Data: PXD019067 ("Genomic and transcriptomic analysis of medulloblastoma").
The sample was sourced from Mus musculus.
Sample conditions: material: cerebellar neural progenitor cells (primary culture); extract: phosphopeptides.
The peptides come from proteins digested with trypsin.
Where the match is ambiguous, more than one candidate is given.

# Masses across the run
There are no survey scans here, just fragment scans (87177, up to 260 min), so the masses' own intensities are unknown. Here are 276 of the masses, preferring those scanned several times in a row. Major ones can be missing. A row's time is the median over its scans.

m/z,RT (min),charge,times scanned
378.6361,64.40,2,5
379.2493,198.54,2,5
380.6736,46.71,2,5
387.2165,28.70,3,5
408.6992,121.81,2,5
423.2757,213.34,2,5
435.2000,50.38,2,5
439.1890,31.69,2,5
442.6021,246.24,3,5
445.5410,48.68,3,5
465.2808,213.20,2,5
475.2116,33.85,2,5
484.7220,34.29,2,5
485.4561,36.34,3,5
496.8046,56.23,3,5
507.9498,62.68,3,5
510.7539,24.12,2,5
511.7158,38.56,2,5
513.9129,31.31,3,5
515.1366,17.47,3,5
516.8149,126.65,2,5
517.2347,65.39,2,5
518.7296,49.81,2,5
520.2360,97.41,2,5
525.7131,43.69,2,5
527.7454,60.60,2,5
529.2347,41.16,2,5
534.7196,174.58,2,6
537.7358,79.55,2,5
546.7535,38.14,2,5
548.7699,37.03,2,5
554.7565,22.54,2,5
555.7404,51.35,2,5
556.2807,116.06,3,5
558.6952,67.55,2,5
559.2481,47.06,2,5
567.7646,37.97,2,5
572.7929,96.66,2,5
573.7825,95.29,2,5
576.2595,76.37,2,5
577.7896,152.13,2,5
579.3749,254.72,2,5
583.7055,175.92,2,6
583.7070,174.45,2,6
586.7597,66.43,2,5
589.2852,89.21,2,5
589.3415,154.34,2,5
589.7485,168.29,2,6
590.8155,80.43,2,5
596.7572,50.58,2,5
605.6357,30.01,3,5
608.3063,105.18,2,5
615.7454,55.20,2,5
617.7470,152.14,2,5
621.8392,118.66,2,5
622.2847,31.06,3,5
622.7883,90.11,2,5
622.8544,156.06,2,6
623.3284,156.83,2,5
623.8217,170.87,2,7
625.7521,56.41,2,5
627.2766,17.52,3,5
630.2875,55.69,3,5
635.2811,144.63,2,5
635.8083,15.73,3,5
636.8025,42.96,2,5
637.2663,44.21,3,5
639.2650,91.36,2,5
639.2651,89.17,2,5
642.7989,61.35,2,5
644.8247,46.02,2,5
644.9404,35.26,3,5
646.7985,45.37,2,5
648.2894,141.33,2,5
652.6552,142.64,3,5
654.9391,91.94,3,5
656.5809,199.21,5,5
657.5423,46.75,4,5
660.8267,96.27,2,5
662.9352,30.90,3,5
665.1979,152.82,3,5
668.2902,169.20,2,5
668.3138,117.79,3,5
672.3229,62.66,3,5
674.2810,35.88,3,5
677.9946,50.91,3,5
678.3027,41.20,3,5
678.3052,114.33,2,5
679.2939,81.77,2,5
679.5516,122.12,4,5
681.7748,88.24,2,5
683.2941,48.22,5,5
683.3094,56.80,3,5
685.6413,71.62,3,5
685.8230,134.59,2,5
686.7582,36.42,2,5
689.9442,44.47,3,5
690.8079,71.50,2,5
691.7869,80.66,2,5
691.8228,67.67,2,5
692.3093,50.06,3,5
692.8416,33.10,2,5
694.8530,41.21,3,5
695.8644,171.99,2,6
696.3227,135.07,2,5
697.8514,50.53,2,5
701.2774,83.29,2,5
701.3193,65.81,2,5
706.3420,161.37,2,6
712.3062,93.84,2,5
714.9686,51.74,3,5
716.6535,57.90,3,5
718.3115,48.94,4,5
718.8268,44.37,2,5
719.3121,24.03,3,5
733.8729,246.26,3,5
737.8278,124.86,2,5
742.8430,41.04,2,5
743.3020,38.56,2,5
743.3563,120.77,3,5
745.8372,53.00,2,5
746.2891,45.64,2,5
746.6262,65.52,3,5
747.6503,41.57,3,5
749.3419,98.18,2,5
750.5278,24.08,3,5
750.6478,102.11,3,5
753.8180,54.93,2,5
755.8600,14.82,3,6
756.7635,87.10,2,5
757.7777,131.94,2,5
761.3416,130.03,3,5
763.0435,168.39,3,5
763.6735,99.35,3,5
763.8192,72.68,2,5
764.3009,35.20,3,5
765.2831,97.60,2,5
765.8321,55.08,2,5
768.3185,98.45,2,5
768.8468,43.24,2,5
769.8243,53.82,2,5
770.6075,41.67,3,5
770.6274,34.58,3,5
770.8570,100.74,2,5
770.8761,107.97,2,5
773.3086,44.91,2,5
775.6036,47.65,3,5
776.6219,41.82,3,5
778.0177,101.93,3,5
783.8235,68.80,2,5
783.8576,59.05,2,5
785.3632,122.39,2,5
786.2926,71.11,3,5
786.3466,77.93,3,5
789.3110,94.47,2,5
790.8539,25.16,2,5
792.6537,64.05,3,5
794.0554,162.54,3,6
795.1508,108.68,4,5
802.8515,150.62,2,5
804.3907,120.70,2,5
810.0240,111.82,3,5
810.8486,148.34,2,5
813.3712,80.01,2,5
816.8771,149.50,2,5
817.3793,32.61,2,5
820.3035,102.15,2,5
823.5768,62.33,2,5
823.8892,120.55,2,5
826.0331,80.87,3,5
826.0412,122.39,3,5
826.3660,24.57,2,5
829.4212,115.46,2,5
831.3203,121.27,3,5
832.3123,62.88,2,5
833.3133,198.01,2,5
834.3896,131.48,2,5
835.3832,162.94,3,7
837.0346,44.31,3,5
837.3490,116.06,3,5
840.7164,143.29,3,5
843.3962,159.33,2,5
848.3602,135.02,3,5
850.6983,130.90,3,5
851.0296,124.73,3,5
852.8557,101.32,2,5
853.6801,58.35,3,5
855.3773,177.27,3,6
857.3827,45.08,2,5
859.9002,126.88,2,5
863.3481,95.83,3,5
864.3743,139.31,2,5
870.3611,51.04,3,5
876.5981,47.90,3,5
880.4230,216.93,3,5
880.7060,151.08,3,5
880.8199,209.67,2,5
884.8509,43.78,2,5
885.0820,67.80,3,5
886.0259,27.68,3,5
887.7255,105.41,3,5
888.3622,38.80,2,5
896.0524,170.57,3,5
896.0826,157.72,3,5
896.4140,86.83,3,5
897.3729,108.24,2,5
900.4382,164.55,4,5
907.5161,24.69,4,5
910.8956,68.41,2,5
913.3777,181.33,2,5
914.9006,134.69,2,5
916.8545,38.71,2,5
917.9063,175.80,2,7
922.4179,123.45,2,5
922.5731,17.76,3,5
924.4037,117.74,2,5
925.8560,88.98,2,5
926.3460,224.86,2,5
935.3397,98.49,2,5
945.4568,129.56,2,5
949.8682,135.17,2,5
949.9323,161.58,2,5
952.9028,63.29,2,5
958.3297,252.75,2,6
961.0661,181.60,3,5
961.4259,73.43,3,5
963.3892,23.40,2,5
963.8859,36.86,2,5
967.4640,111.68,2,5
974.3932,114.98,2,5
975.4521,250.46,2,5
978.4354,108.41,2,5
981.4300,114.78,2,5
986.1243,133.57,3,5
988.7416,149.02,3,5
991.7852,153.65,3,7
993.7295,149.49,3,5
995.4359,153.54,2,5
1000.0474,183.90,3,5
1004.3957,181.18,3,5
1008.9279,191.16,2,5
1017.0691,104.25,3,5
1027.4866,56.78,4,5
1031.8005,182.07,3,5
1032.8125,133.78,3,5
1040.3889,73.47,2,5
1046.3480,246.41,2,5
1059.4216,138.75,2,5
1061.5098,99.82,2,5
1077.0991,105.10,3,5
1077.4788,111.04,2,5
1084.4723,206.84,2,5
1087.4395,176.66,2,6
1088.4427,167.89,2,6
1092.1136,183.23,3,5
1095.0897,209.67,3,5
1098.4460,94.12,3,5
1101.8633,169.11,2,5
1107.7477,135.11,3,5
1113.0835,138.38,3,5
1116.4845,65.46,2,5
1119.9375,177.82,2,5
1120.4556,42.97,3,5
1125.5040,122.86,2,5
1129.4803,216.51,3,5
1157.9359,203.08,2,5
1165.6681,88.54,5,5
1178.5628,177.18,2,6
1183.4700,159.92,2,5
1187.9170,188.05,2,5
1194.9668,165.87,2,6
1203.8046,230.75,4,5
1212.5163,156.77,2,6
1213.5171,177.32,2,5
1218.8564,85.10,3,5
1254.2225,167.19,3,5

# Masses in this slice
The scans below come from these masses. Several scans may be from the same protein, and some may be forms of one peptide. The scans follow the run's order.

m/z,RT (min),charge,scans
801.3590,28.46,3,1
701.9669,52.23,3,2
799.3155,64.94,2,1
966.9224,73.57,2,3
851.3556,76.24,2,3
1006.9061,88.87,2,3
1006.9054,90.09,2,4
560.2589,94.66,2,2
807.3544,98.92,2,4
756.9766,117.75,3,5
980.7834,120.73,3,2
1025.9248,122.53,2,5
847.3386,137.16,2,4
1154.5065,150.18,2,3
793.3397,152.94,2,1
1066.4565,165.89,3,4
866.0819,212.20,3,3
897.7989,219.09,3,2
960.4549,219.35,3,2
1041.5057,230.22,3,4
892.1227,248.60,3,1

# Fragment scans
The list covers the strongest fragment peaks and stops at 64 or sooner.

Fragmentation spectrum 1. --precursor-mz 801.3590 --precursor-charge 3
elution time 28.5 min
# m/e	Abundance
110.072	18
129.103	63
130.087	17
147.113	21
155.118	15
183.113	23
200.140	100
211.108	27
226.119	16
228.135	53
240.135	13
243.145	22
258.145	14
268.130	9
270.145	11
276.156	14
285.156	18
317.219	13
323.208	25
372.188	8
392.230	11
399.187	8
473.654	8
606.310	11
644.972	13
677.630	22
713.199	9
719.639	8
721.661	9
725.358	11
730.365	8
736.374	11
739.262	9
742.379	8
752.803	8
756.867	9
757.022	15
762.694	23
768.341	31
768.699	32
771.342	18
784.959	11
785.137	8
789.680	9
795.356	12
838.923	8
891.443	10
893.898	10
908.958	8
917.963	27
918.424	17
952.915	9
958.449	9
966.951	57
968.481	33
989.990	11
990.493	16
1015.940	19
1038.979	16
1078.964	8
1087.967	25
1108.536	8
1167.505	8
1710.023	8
Fragment assignments:
y1 +K: 147.113
y2 +E: 276.156
y5 +TQT: 606.310
y8 +PQH: 968.481
y13++: 771.342
y17++: 1015.940
y19++ +GS: 1087.967
b2 +NL: 228.135
b3 +G: 285.156
b4 +S: 372.188
b9: 958.449
y1-H2O: 129.103
y1-NH3: 130.087
y2-H2O: 258.145
y6-H2O: 725.358
y10-H3PO4: 1108.536
y16-H3PO4++: 918.424
y17-H3PO4++: 966.951
y19-H3PO4++: 1038.979
y19-H2O++: 1078.964
b2-NH3: 211.108
b3-NH3: 268.130
a2: 200.140
precursor-H3PO4+++: 768.699
precursor-H2O+++: 795.356
PQ internal: 226.119
PPK internal: 323.208
imm(H): 110.072
Possible peptides:
#1 NLGSPPKS(+79.97)PTHAS(+79.97)PQHTQTEK (confidence 95%)

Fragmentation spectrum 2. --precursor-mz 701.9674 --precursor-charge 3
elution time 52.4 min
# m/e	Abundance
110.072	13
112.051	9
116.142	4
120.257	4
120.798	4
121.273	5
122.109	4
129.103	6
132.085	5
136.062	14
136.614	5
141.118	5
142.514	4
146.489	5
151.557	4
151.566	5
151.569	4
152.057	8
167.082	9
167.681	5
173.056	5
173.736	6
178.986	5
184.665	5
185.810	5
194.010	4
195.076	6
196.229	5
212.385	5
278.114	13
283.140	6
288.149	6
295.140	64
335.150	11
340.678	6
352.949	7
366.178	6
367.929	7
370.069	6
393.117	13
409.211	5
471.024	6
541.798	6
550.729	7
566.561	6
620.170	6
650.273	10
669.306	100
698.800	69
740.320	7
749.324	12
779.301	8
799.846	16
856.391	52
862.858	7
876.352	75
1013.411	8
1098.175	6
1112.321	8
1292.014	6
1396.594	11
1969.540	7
Fragment assignments:
y2 +C(+57.02)R: 335.150
y6: 779.301
y7 +P: 876.352
y8 +H: 1013.411
y11++ +GQT: 650.273
y12 +P: 1396.594
y12++: 698.800
y13++ +T: 749.324
y14++ +T: 799.846
y15++ +L: 856.391
b3 +S(+79.97)PQ: 393.117
y13-H2O++: 740.320
b2-H3PO4: 167.082
b3-H3PO4: 295.140
precursor-H3PO4+++: 669.306
PGQ internal: 283.140
imm(H): 110.072
Possible peptides:
#1 S(+79.97)PQLTTPGQTHPGEEEC(+57.02)R (confidence 99%)

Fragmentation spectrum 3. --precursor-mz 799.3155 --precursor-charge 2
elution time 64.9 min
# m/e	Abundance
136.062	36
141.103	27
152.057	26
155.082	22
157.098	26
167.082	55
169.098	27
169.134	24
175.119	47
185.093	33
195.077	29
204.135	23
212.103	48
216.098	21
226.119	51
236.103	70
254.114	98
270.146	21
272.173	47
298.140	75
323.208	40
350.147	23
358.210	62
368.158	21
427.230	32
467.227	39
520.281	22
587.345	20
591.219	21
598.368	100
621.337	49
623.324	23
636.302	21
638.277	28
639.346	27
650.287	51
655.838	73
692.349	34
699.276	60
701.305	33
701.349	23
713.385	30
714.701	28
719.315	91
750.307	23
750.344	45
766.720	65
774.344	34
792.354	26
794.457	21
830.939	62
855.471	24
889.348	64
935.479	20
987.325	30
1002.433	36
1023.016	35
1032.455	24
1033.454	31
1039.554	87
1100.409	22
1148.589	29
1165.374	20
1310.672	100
Fragment assignments:
y1 +R: 175.119
y2 +P: 272.173
y8: 987.325
y9 +L: 1100.409
y12++ +PAE: 699.276
b3 +EAP: 298.140
y8-H3PO4: 889.348
y9-H3PO4: 1002.433
y12-H3PO4++: 650.287
a3: 270.146
Possible peptides:
#1 EAPAELSDDC(+57.02)AS(+79.97)PR (confidence 70%)
#2 EAPAELS(+79.97)DDC(+57.02)ASPR (confidence 20%)
These differ only in where the modification sits.

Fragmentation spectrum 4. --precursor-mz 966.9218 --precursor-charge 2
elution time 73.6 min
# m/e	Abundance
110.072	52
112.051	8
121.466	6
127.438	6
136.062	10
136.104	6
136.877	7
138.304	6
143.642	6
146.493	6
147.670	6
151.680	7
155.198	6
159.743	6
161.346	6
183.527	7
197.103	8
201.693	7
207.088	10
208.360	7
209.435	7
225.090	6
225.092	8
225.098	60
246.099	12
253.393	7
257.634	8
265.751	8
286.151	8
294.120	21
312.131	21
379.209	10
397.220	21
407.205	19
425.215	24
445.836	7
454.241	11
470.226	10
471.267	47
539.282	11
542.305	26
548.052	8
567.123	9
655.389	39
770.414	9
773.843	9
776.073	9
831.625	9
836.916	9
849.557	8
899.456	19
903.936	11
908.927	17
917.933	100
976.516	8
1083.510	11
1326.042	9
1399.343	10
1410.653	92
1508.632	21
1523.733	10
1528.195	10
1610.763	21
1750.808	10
Fragment assignments:
y4: 471.267
y5 +A: 542.305
y6 +I: 655.389
y7 +D: 770.414
y8 +E: 899.456
y13: 1508.632
b2 +HS: 225.098
b3 +S: 312.131
b4 +L: 425.215
y2-NH3: 286.151
y4-NH3: 454.241
y10-H3PO4: 1083.510
y13-H3PO4: 1410.653
y14-H3PO4: 1523.733
y15-H3PO4: 1610.763
b2-H2O: 207.088
b3-H2O: 294.120
b4-H2O: 407.205
a2: 197.103
a4: 397.220
precursor-H3PO4++: 917.933
imm(H): 110.072
Possible peptides:
#1 HSSLPTES(+79.97)DEDIAPAQR (confidence 90%)
#2 HSSLPT(+79.97)ESDEDIAPAQR (confidence 5%)
These differ only in where the modification sits.

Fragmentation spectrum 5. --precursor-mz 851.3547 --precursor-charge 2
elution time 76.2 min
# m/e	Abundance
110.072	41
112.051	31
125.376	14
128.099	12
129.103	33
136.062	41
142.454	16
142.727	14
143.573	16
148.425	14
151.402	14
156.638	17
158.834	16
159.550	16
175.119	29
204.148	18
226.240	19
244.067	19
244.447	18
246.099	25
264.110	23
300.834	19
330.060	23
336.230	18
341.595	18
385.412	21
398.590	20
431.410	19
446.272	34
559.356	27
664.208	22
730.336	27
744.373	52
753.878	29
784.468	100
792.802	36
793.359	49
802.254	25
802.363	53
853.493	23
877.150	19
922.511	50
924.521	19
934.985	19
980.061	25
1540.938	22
Fragment assignments:
y1 +R: 175.119
y4 +TLG: 446.272
y5 +L: 559.356
y8 +PGA: 784.468
b6: 664.208
y9-H3PO4: 853.493
y14-H3PO4++: 730.336
b3-H2O: 264.110
precursor-H3PO4++: 802.363
imm(H): 110.072
Possible peptides:
#1 GSHS(+79.97)QSSS(+79.97)PGALTLGR (confidence 70%)
#2 GSHSQS(+79.97)SS(+79.97)PGALTLGR (confidence 5%)
#3 other (confidence 25%)
These differ only in where the modification sits.

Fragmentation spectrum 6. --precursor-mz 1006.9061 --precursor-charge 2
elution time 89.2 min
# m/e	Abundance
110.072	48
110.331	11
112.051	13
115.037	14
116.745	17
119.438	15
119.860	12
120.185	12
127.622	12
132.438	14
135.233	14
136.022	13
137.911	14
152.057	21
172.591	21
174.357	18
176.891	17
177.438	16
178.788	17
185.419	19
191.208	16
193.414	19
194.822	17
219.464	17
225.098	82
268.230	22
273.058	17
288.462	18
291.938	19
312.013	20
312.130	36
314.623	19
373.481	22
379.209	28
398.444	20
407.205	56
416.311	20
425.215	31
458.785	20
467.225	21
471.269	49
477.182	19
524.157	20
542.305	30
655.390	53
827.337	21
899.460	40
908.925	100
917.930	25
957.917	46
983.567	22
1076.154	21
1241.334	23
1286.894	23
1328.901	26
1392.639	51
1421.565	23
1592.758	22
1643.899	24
Compared with scan 4, this peptide measures about 79.97 Da heavier. The peaks in common include scan 4's b2, b3, b4, y4, y5, y6 and y8.
Fragment assignments:
y4: 471.269
y5 +A: 542.305
y6 +I: 655.390
y8 +ED: 899.460
b2 +HS: 225.098
b3 +S: 312.130
b4 +L: 425.215
b4-H2O: 407.205
precursor-H3PO4++: 957.917
imm(H): 110.072
Possible peptides:
#1 HSSLPT(+79.97)ES(+79.97)DEDIAPAQR (confidence 85%)
#2 other (confidence 15%)

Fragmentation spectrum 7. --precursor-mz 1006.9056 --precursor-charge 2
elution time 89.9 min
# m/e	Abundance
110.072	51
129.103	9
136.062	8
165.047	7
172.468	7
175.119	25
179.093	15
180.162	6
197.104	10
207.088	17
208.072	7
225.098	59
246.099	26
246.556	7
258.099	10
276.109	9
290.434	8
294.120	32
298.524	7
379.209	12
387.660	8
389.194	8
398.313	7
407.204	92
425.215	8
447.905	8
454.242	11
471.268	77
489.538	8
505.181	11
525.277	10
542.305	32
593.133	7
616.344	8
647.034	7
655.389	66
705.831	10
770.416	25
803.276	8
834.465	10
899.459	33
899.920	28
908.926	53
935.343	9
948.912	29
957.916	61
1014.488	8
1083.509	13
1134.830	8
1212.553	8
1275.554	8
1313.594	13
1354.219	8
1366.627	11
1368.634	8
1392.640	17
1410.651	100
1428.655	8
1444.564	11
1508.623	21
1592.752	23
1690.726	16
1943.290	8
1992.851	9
Same precursor as scan 6. A modification may sit on another residue here, which would move the fragments between the two sites. Shared peaks include that scan's b2, y4, y5, y6 and y8.
Fragment assignments:
y1 +R: 175.119
y4 +PAQ: 471.268
y5 +A: 542.305
y6 +I: 655.389
y7 +D: 770.416
y8 +E: 899.459
y9 +D: 1014.488
y13: 1508.623
b2 +HS: 225.098
b4 +S(+79.97)L: 505.181
y4-NH3: 454.242
y5-NH3: 525.277
y10-H3PO4: 1083.509
y11-H3PO4: 1212.553
y12-H3PO4: 1313.594
y13-H3PO4: 1410.651
y13-H3PO4++: 705.831
y15-H3PO4: 1690.726
b2-H2O: 207.088
b3-H3PO4: 294.120
b4-H3PO4: 407.204
b13-H3PO4: 1444.564
a2: 197.104
precursor-H3PO4++: 957.916
imm(H): 110.072
Possible peptides:
#1 HSS(+79.97)LPTES(+79.97)DEDIAPAQR (confidence 95%)

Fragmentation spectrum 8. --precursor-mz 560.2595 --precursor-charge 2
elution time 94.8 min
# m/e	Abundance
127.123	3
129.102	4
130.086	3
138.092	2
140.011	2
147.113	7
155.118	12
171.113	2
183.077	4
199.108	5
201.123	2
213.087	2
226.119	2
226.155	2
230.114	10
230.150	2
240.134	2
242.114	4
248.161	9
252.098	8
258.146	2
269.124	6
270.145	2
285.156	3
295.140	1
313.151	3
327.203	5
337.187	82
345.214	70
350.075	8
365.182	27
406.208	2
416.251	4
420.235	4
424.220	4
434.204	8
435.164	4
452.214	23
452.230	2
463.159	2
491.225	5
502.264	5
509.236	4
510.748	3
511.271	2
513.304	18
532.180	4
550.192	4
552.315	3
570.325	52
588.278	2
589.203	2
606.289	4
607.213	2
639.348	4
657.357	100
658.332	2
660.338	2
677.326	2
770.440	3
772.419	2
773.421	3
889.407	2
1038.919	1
Fragment assignments:
y1 +K: 147.113
y2 +T: 248.161
y3 +P: 345.214
y4 +A: 416.251
y5 +P: 513.304
y6 +G: 570.325
y7 +S: 657.357
y8 +I: 770.440
b2 +(-17.03)-QA: 183.077
b3 +S(+79.97): 350.075
b4 +I: 463.159
b5 +S: 550.192
b6 +G: 607.213
y1-H2O: 129.102
y1-NH3: 130.086
y2-H2O: 230.150
y3-H2O: 327.203
y6-H2O: 552.315
y7-H2O: 639.348
y9-H3PO4++: 420.235
b3-H3PO4: 252.098
b4-H3PO4: 365.182
b5-H3PO4: 452.214
b5-H2O: 532.180
b6-H3PO4: 509.236
b6-H2O: 589.203
b7-H3PO4: 606.289
b8-H3PO4: 677.326
a4: 435.164
precursor-H3PO4++: 511.271
PT-CO internal: 171.113
PT internal: 199.108
IS internal: 201.123
GPA internal: 226.119
ISG-H2O internal: 240.134
SGP internal: 242.114
ISG internal: 258.146
APT internal: 270.145
SGPA internal: 313.151
Possible peptides:
#1 (-17.03)-QAS(+79.97)ISGPAPTK (confidence 99%)

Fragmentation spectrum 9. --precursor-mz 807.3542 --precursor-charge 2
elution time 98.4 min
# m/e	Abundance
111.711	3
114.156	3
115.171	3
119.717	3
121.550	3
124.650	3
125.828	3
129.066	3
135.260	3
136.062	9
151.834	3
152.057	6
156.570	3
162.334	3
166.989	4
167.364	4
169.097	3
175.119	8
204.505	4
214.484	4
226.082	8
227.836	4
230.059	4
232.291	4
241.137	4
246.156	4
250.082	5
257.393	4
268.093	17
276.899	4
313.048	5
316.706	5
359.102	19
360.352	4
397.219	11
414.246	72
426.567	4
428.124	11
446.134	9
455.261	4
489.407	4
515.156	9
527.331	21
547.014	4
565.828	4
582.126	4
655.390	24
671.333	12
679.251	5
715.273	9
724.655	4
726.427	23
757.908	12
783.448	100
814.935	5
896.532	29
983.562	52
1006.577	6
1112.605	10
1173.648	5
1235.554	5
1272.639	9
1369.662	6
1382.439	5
Fragment assignments:
y1 +R: 175.119
y2 +A: 246.156
y4 +PA: 414.246
y5 +L: 527.331
y6 +Q: 655.390
y7 +A: 726.427
y8 +G: 783.448
y9 +L: 896.532
y10 +S: 983.562
y11 +E: 1112.605
y12 +C(+57.02): 1272.639
y4-NH3: 397.219
y13-H3PO4++: 671.333
GA internal: 129.066
PA internal: 169.097
Possible peptides:
#1 SSS(+79.97)C(+57.02)ESLGAQLPAAR (confidence 70%)
#2 S(+79.97)SSC(+57.02)ESLGAQLPAAR (confidence 20%)
#3 SS(+79.97)SC(+57.02)ESLGAQLPAAR (confidence 10%)
These differ only in where the modification sits.

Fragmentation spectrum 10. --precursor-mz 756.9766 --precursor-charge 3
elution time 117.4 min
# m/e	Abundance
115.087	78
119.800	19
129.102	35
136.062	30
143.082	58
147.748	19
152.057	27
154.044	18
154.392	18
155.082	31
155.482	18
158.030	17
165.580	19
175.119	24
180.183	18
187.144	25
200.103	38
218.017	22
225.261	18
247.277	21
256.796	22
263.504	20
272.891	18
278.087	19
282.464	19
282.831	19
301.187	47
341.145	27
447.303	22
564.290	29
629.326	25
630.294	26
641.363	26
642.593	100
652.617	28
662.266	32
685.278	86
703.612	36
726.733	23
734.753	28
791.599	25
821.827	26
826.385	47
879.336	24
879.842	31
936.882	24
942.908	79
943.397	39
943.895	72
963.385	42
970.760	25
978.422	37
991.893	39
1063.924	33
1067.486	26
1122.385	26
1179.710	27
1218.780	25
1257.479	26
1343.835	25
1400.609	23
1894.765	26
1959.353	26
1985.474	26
Fragment assignments:
y3 +PGK: 301.187
y6 +HGS(+79.97): 662.266
y14++: 821.827
y15++ +D: 879.336
y17++ +PA: 963.385
y18++ +G: 991.893
y20++ +GS: 1063.924
b2 +AA: 143.082
b3 +G: 200.103
y1-H2O: 129.102
y6-H3PO4: 564.290
y8-H3PO4: 826.385
y18-H3PO4++: 942.908
a2: 115.087
GPAD internal: 341.145
y15++ M+1: 879.842
Possible peptides:
#1 AAGSGPADTEMEEVFDHGS(+79.97)PGK (confidence 90%)

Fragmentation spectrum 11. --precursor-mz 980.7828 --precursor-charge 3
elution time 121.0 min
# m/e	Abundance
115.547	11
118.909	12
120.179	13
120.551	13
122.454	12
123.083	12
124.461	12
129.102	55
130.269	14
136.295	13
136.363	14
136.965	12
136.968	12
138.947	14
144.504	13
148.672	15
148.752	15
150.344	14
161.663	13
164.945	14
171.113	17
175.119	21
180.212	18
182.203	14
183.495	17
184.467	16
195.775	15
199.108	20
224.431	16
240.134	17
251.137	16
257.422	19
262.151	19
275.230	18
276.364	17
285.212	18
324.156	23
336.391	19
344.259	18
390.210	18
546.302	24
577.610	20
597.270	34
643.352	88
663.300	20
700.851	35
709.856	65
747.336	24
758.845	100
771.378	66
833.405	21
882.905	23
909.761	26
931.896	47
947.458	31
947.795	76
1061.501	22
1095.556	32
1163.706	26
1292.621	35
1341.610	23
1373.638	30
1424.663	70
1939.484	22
Fragment assignments:
y1 +R: 175.119
y3 +SQ: 390.210
y5 +GV: 546.302
y6 +P: 643.352
y11++: 597.270
y14++ +PPE: 758.845
b7: 771.378
b13: 1424.663
y11-H3PO4: 1095.556
y14-H3PO4++: 709.856
PPE internal: 324.156
Possible peptides:
#1 ANTLSHFPVEC(+57.02)PAPPEPAQSS(+79.97)PGVSQR (confidence 65%)
#2 ANTLSHFPVEC(+57.02)PAPPEPAQS(+79.97)SPGVSQR (confidence 25%)
These differ only in where the modification sits.

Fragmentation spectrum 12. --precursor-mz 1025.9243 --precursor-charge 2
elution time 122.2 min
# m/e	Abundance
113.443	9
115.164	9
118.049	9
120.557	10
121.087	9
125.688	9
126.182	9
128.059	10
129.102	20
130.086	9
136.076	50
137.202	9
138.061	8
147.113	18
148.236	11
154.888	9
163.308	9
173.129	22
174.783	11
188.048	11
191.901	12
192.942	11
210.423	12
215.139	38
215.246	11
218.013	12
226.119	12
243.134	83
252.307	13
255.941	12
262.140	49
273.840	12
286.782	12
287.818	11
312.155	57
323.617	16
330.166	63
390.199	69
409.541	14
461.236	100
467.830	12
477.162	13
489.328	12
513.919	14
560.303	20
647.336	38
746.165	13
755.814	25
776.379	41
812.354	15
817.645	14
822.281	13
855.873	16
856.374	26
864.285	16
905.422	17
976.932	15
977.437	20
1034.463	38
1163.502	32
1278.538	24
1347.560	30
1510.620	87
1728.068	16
Fragment assignments:
y1 +K: 147.113
y2 +D: 262.140
y4 +GA: 390.199
y5 +A: 461.236
y6 +V: 560.303
y7 +S: 647.336
y8 +E: 776.379
y9 +E: 905.422
y10 +E: 1034.463
y11 +E: 1163.502
y12 +D: 1278.538
b2 +LE: 243.134
b3 +S: 330.166
y1-H2O: 129.102
y1-NH3: 130.086
y13-H3PO4: 1347.560
y14-H3PO4: 1510.620
y14-H3PO4++: 755.814
y15-H3PO4++: 812.354
y16-H3PO4++: 855.873
b3-H2O: 312.155
a2: 215.139
precursor-H3PO4++: 976.932
imm(Y): 136.076
y16-H3PO4++ M+1: 856.374
precursor-H3PO4++ M+1: 977.437
Possible peptides:
#1 LESLYS(+79.97)DEEEESVAGADK (confidence 99%)

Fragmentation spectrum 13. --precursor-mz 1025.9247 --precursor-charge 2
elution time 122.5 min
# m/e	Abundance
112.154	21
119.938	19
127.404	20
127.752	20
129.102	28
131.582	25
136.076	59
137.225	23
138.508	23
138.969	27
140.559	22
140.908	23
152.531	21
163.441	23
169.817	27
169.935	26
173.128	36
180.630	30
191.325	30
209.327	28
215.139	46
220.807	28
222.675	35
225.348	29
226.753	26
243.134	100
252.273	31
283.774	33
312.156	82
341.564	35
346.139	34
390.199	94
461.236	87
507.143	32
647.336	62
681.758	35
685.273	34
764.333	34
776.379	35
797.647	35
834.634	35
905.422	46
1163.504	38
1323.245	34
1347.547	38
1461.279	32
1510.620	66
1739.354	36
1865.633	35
The same precursor as scan 12 and at about the same time. The peaks in common include scan 12's b2, y4, y5, y7, y8, y9 and y11.
Fragment assignments:
y4: 390.199
y5 +A: 461.236
y7 +SV: 647.336
y8 +E: 776.379
y9 +E: 905.422
y11 +EE: 1163.504
b2 +LE: 243.134
y1-H2O: 129.102
y13-H3PO4: 1347.547
y14-H3PO4: 1510.620
b3-H2O: 312.156
a2: 215.139
imm(Y): 136.076
Possible peptides:
#1 LESLYS(+79.97)DEEEESVAGADK (confidence 98%)

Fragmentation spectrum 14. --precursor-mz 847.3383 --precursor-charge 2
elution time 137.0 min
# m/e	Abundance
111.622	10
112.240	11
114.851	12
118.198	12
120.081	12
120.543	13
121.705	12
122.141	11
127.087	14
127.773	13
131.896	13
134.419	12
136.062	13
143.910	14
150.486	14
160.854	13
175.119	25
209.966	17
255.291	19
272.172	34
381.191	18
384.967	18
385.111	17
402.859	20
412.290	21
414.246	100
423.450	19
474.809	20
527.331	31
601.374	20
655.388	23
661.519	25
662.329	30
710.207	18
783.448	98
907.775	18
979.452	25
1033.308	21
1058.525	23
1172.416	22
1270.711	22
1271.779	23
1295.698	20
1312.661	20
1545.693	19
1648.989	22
Fragment assignments:
y1 +R: 175.119
y4 +PAA: 414.246
y5 +L: 527.331
y6 +Q: 655.388
y8 +GA: 783.448
Possible peptides:
#1 S(+79.97)SSC(+57.02)ES(+79.97)LGAQLPAAR (confidence 25%)
#2 SS(+79.97)SC(+57.02)ES(+79.97)LGAQLPAAR (confidence 20%)
#3 SSS(+79.97)C(+57.02)ES(+79.97)LGAQLPAAR (confidence 20%)
#4 S(+79.97)SS(+79.97)C(+57.02)ESLGAQLPAAR (confidence 10%)
#5 other (confidence 25%)
These differ only in where the modification sits.

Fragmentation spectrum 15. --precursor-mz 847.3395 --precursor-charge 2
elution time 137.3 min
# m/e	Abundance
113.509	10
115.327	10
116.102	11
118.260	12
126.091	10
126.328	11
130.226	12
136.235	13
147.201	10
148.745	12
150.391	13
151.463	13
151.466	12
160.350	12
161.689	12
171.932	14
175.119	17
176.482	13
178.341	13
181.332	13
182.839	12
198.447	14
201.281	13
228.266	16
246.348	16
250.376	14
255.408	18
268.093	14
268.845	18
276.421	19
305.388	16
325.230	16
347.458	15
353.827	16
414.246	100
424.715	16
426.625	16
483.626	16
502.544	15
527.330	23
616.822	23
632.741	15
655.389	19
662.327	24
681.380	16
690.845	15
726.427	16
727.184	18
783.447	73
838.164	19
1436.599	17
Fragment assignments:
y1 +R: 175.119
y4 +PAA: 414.246
y5 +L: 527.330
y6 +Q: 655.389
y7 +A: 726.427
y8 +G: 783.447
Possible peptides:
#1 S(+79.97)SSC(+57.02)ES(+79.97)LGAQLPAAR (confidence 20%)
#2 SS(+79.97)SC(+57.02)ES(+79.97)LGAQLPAAR (confidence 20%)
#3 SSS(+79.97)C(+57.02)ES(+79.97)LGAQLPAAR (confidence 20%)
#4 S(+79.97)SS(+79.97)C(+57.02)ESLGAQLPAAR (confidence 10%)
#5 other (confidence 30%)
These differ only in where the modification sits.

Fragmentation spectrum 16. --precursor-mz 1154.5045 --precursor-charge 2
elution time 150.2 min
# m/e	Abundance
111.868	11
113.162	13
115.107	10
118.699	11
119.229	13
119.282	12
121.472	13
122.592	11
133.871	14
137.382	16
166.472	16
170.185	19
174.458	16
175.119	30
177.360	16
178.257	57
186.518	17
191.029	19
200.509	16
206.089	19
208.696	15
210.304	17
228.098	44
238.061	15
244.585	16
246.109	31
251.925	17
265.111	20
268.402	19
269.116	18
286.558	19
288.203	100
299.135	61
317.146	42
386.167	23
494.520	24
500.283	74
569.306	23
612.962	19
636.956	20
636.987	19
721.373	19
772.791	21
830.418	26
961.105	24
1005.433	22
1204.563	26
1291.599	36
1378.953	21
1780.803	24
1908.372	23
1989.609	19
Fragment assignments:
y1 +R: 175.119
y2 +L: 288.203
y4 +PD: 500.283
b3 +SAS: 246.109
b4 +A: 317.146
y5-H3PO4: 569.306
y7-H3PO4: 830.418
y11-H3PO4: 1204.563
y12-H3PO4: 1291.599
y17-H3PO4: 1780.803
b3-H2O: 228.098
b4-H2O: 299.135
Possible peptides:
#1 SASAISSDSISTSADNFS(+79.97)PDLR (confidence 90%)

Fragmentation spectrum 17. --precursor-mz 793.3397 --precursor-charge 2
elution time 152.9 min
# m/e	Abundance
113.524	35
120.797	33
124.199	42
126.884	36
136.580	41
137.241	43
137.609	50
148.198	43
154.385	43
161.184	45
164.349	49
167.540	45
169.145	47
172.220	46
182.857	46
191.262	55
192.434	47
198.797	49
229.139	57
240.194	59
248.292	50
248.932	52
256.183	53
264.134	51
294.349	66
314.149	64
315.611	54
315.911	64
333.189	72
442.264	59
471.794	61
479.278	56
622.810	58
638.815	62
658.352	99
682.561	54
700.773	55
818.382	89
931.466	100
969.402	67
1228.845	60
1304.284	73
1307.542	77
Fragment assignments:
y3 +ASR: 333.189
y6 +PLD: 658.352
y7 +C(+57.02): 818.382
y8 +L: 931.466
y11-H3PO4++: 622.810
Possible peptides:
#1 ENS(+79.97)PFLC(+57.02)PLDASR (confidence 90%)

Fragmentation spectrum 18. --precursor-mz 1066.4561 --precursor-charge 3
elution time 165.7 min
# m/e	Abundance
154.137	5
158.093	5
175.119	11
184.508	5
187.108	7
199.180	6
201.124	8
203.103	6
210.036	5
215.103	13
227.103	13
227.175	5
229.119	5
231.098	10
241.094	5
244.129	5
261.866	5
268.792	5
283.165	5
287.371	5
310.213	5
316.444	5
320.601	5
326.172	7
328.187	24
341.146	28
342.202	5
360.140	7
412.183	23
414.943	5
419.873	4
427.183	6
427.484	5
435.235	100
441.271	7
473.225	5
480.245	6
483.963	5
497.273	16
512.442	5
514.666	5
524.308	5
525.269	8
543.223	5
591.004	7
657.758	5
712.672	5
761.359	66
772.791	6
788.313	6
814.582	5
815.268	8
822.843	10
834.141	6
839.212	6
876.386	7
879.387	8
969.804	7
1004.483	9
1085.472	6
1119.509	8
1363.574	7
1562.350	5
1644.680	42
Fragment assignments:
y1 +R: 175.119
y3 +PY: 435.235
y6 +PND: 761.359
y7 +D: 876.386
y8 +K: 1004.483
y9 +D: 1119.509
y11 +ED: 1363.574
b2 +VD: 215.103
b3 +I: 328.187
b4 +I: 441.271
y1-NH3: 158.093
y14-H3PO4: 1644.680
y14-H3PO4++: 822.843
y15-H3PO4++: 879.387
b5-H2O: 524.308
a2: 187.108
II-CO internal: 199.180
DI-CO internal: 201.124
TE-CO internal: 203.103
PE internal: 227.103
II internal: 227.175
DI internal: 229.119
TE internal: 231.098
DK internal: 244.129
PEN internal: 341.146
DII internal: 342.202
TEE internal: 360.140
PENA internal: 412.183
ITEE internal: 473.225
PENAL internal: 525.269
Possible peptides:
#1 VDIITEEMPENALPS(+79.97)DEDDKDPNDPYR (confidence 90%)

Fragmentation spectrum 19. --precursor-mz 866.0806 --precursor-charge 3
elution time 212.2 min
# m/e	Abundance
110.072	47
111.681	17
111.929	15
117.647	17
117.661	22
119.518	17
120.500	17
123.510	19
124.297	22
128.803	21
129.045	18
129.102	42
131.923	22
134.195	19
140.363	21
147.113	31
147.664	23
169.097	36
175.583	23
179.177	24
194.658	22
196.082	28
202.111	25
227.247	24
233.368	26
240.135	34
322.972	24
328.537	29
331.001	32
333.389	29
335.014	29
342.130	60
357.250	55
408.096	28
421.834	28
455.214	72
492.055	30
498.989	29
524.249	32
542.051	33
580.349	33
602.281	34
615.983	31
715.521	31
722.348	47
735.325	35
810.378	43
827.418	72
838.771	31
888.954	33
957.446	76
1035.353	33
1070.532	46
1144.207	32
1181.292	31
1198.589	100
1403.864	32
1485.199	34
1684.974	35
Fragment assignments:
y1 +K: 147.113
y3 +PL: 357.250
y4 +S(+79.97): 524.249
y6 +PT: 722.348
b3 +(-17.03)-QTE: 342.130
b4 +L: 455.214
b5 +F: 602.281
b7 +AH: 810.378
b8 +F: 957.446
b9 +I: 1070.532
b10 +Q: 1198.589
y1-H2O: 129.102
b16-H3PO4++: 888.954
PAA internal: 240.135
imm(H): 110.072
Possible peptides:
#1 (-17.03)-QTELFAHFIQPAAQKT(+79.97)PTS(+79.97)PLK (confidence 98%)

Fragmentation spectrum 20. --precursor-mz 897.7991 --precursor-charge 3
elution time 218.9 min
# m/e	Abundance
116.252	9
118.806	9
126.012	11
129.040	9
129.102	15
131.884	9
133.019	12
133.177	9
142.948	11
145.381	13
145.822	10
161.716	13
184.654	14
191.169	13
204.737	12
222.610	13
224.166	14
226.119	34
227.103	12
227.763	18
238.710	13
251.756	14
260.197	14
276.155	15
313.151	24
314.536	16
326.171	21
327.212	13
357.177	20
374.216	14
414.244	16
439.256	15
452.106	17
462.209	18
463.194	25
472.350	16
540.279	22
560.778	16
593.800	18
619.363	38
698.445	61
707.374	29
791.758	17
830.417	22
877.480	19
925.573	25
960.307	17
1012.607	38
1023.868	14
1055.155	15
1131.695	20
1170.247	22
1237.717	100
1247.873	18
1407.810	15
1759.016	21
Fragment assignments:
y2 +LK: 260.197
y4 +VL: 472.350
y6 +PE: 698.445
y8 +LN: 925.573
y9 +S: 1012.607
y11 +PQ: 1237.717
y11++: 619.363
y13 +VA: 1407.810
y1-H2O: 129.102
b9-H3PO4: 830.417
PQS internal: 313.151
PEV internal: 326.171
QLD internal: 357.177
PEVL internal: 439.256
PQSLN internal: 540.279
Possible peptides:
#1 QQGPS(+79.97)PPGVQLDVAPQSLNPEVLLK (confidence 90%)

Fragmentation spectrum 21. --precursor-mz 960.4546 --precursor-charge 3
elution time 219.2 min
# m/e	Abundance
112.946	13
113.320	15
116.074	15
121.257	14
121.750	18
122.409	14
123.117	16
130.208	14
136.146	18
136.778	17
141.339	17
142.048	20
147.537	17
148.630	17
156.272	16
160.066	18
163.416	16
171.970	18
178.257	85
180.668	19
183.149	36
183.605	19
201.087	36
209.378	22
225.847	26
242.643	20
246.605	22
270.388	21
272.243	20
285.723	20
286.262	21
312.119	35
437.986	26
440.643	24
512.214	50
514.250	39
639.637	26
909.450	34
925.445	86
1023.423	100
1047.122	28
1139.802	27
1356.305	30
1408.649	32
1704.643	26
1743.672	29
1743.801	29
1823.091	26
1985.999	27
Fragment assignments:
y9: 1023.423
y9++: 512.214
y17++: 925.445
b2 +EA: 201.087
b5 +EAL: 514.250
b3-H2O: 312.119
Possible peptides:
#1 EAEALLQSMGLTTDSPIVPPPM(+15.99)S(+79.97)PSSK (confidence 30%)
#2 EAEALLQSMGLTTDSPIVPPPM(+15.99)SPS(+79.97)SK (confidence 15%)
#3 EAEALLQSMGLTTDSPIVPPPM(+15.99)SPSS(+79.97)K (confidence 10%)
#4 other (confidence 45%)
These differ only in where the modification sits.

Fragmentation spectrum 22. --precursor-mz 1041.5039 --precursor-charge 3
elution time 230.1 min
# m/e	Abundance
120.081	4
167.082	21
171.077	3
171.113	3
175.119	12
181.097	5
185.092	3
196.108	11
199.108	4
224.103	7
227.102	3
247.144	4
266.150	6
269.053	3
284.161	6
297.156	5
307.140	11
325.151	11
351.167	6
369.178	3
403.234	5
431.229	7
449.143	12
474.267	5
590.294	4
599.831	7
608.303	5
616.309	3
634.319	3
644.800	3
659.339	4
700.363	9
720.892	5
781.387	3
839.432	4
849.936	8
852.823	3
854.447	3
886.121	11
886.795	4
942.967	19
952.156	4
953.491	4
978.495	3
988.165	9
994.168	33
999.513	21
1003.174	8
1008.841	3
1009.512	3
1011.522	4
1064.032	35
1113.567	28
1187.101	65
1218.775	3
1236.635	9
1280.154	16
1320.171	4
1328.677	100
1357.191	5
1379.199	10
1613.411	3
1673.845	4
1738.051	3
Fragment assignments:
y1 +R: 175.119
y3 +VE: 403.234
y4 +A: 474.267
y6 +PE: 700.363
y11++: 599.831
y13++ +LE: 720.892
y15++ +EE: 849.936
y17++ +GE: 942.967
y18++ +L: 999.513
y19++ +E: 1064.032
y20++ +V: 1113.567
y21++ +F: 1187.101
y22++ +V: 1236.635
y23++ +S: 1280.154
y24++ +P: 1328.677
y25++ +T: 1379.199
y26+++ +P: 952.156
b2 +TS(+79.97): 269.053
y7-NH3: 839.432
y9-NH3: 1011.522
y24-NH3++: 1320.171
b2-H3PO4: 171.077
b4-H3PO4: 369.178
b4-H2O: 449.143
precursor-H3PO4+++: 1008.841
PS-H2O internal: 167.082
LG internal: 171.113
PT-H2O internal: 181.097
PS internal: 185.092
PT internal: 199.108
PE internal: 227.102
VF internal: 247.144
PSV-H2O internal: 266.150
PSV internal: 284.161
PSVF internal: 431.229
PSVFVE internal: 659.339
imm(F): 120.081
Possible peptides:
#1 TS(+79.97)PTPSVFVELGEEELEAVTARPEAVER (confidence 95%)
#2 T(+79.97)SPTPSVFVELGEEELEAVTARPEAVER (confidence 5%)
These differ only in where the modification sits.

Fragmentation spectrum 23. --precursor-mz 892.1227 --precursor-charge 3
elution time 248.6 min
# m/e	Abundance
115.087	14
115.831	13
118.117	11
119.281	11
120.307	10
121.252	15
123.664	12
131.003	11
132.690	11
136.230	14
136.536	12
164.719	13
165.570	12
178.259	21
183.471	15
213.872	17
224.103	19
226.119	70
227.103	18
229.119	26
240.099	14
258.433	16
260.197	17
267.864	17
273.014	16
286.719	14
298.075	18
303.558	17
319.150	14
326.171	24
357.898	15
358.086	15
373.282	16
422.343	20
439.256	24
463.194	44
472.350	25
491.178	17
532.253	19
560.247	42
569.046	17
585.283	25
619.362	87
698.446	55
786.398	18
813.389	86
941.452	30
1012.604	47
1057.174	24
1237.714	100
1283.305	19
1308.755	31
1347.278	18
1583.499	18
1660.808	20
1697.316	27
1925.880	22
Relative to scan 20, this peptide measures about 17.03 Da lighter. The peaks in common include scan 20's y2, y4, y6, y9, y11 and y11++.
Fragment assignments:
y2 +LK: 260.197
y3 +L: 373.282
y4 +V: 472.350
y6 +PE: 698.446
y9 +SLN: 1012.604
y11 +PQ: 1237.714
y11++: 619.362
y12 +A: 1308.755
b2 +(-17.03)-QQ: 240.099
b5-H3PO4: 463.194
b6-H3PO4: 560.247
b9-H3PO4: 813.389
b10-H3PO4: 941.452
PQ internal: 226.119
PE internal: 227.103
LD internal: 229.119
PEV internal: 326.171
PEVL internal: 439.256
Possible peptides:
#1 (-17.03)-QQGPS(+79.97)PPGVQLDVAPQSLNPEVLLK (confidence 99%)

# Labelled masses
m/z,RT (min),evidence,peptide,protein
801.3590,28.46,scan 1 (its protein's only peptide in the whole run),NLGSPPKS(+79.97)PTHAS(+79.97)PQHTQTEK,Bltp3b (rests on one peptide)
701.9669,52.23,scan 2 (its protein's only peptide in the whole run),S(+79.97)PQLTTPGQTHPGEEEC(+57.02)R,Setd5 (rests on one peptide)
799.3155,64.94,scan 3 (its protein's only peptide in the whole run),EAPAELSDDC(+57.02)AS(+79.97)PR (site uncertain),Garem2 (rests on one peptide)
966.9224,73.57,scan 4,HSSLPTES(+79.97)DEDIAPAQR (site uncertain),Ap3d1
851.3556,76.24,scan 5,GSHS(+79.97)QSSS(+79.97)PGALTLGR (uncertain),"Syn1, if the peptide is right"
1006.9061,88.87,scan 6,HSSLPT(+79.97)ES(+79.97)DEDIAPAQR,Ap3d1
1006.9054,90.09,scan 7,HSS(+79.97)LPTES(+79.97)DEDIAPAQR,Ap3d1
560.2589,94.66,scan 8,(-17.03)-QAS(+79.97)ISGPAPTK,Syn1
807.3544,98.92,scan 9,SSS(+79.97)C(+57.02)ESLGAQLPAAR (site uncertain),Mtmr2
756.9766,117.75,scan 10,AAGSGPADTEMEEVFDHGS(+79.97)PGK,Smarca5
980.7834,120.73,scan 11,ANTLSHFPVEC(+57.02)PAPPEPAQSS(+79.97)PGVSQR (site uncertain),Tbc1d1
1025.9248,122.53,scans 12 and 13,LESLYS(+79.97)DEEEESVAGADK,Slc12a4
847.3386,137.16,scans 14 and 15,S(+79.97)SSC(+57.02)ES(+79.97)LGAQLPAAR (only a guess),"Mtmr2, if the peptide is right"
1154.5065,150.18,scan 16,SASAISSDSISTSADNFS(+79.97)PDLR,Mtmr2
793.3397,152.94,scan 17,ENS(+79.97)PFLC(+57.02)PLDASR,Slc12a4
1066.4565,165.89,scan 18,VDIITEEMPENALPS(+79.97)DEDDKDPNDPYR,Ap3d1
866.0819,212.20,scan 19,(-17.03)-QTELFAHFIQPAAQKT(+79.97)PTS(+79.97)PLK,Smarca5
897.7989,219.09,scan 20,QQGPS(+79.97)PPGVQLDVAPQSLNPEVLLK,Bcl2l13
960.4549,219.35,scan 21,EAEALLQSMGLTTDSPIVPPPM(+15.99)S(+79.97)PSSK (only a guess),"Dync1i2, if the peptide is right"
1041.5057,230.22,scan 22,TS(+79.97)PTPSVFVELGEEELEAVTARPEAVER (site uncertain),Bcl2l13
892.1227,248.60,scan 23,(-17.03)-QQGPS(+79.97)PPGVQLDVAPQSLNPEVLLK,Bcl2l13

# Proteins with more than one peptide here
- Scans 4, 6, 7 and 18: 2 peptides of AP-3 complex subunit delta-1 (Ap3d1, O54774). These scans cover residues 753-796 of its 1199 residues.
- Scans 9 and 16: 2 peptides of Phosphatidylinositol-3,5-bisphosphate 3-phosphatase MTMR2 (Mtmr2, Q9Z2D1). These scans cover residues 4-18 and 41-62 of its 643 residues. Scans 14 and 15 may belong here too.
- Scans 10 and 19: 2 peptides of SWI/SNF-related matrix-associated actin-dependent regulator of chromatin subfamily A member 5 (Smarca5, Q91ZW3). These scans cover residues 47-68 and 97-118 of its 1051 residues.
- Scans 12, 13 and 17: 2 peptides of Solute carrier family 12 member 4 (Slc12a4, Q9JIS8). These scans cover residues 45-57 and 962-979 of its 1085 residues.
- Scans 20, 22 and 23: 2 peptides of Bcl-2-like protein 13 (Bcl2l13, P59017). These scans cover residues 31-55 and 342-369 of its 434 residues.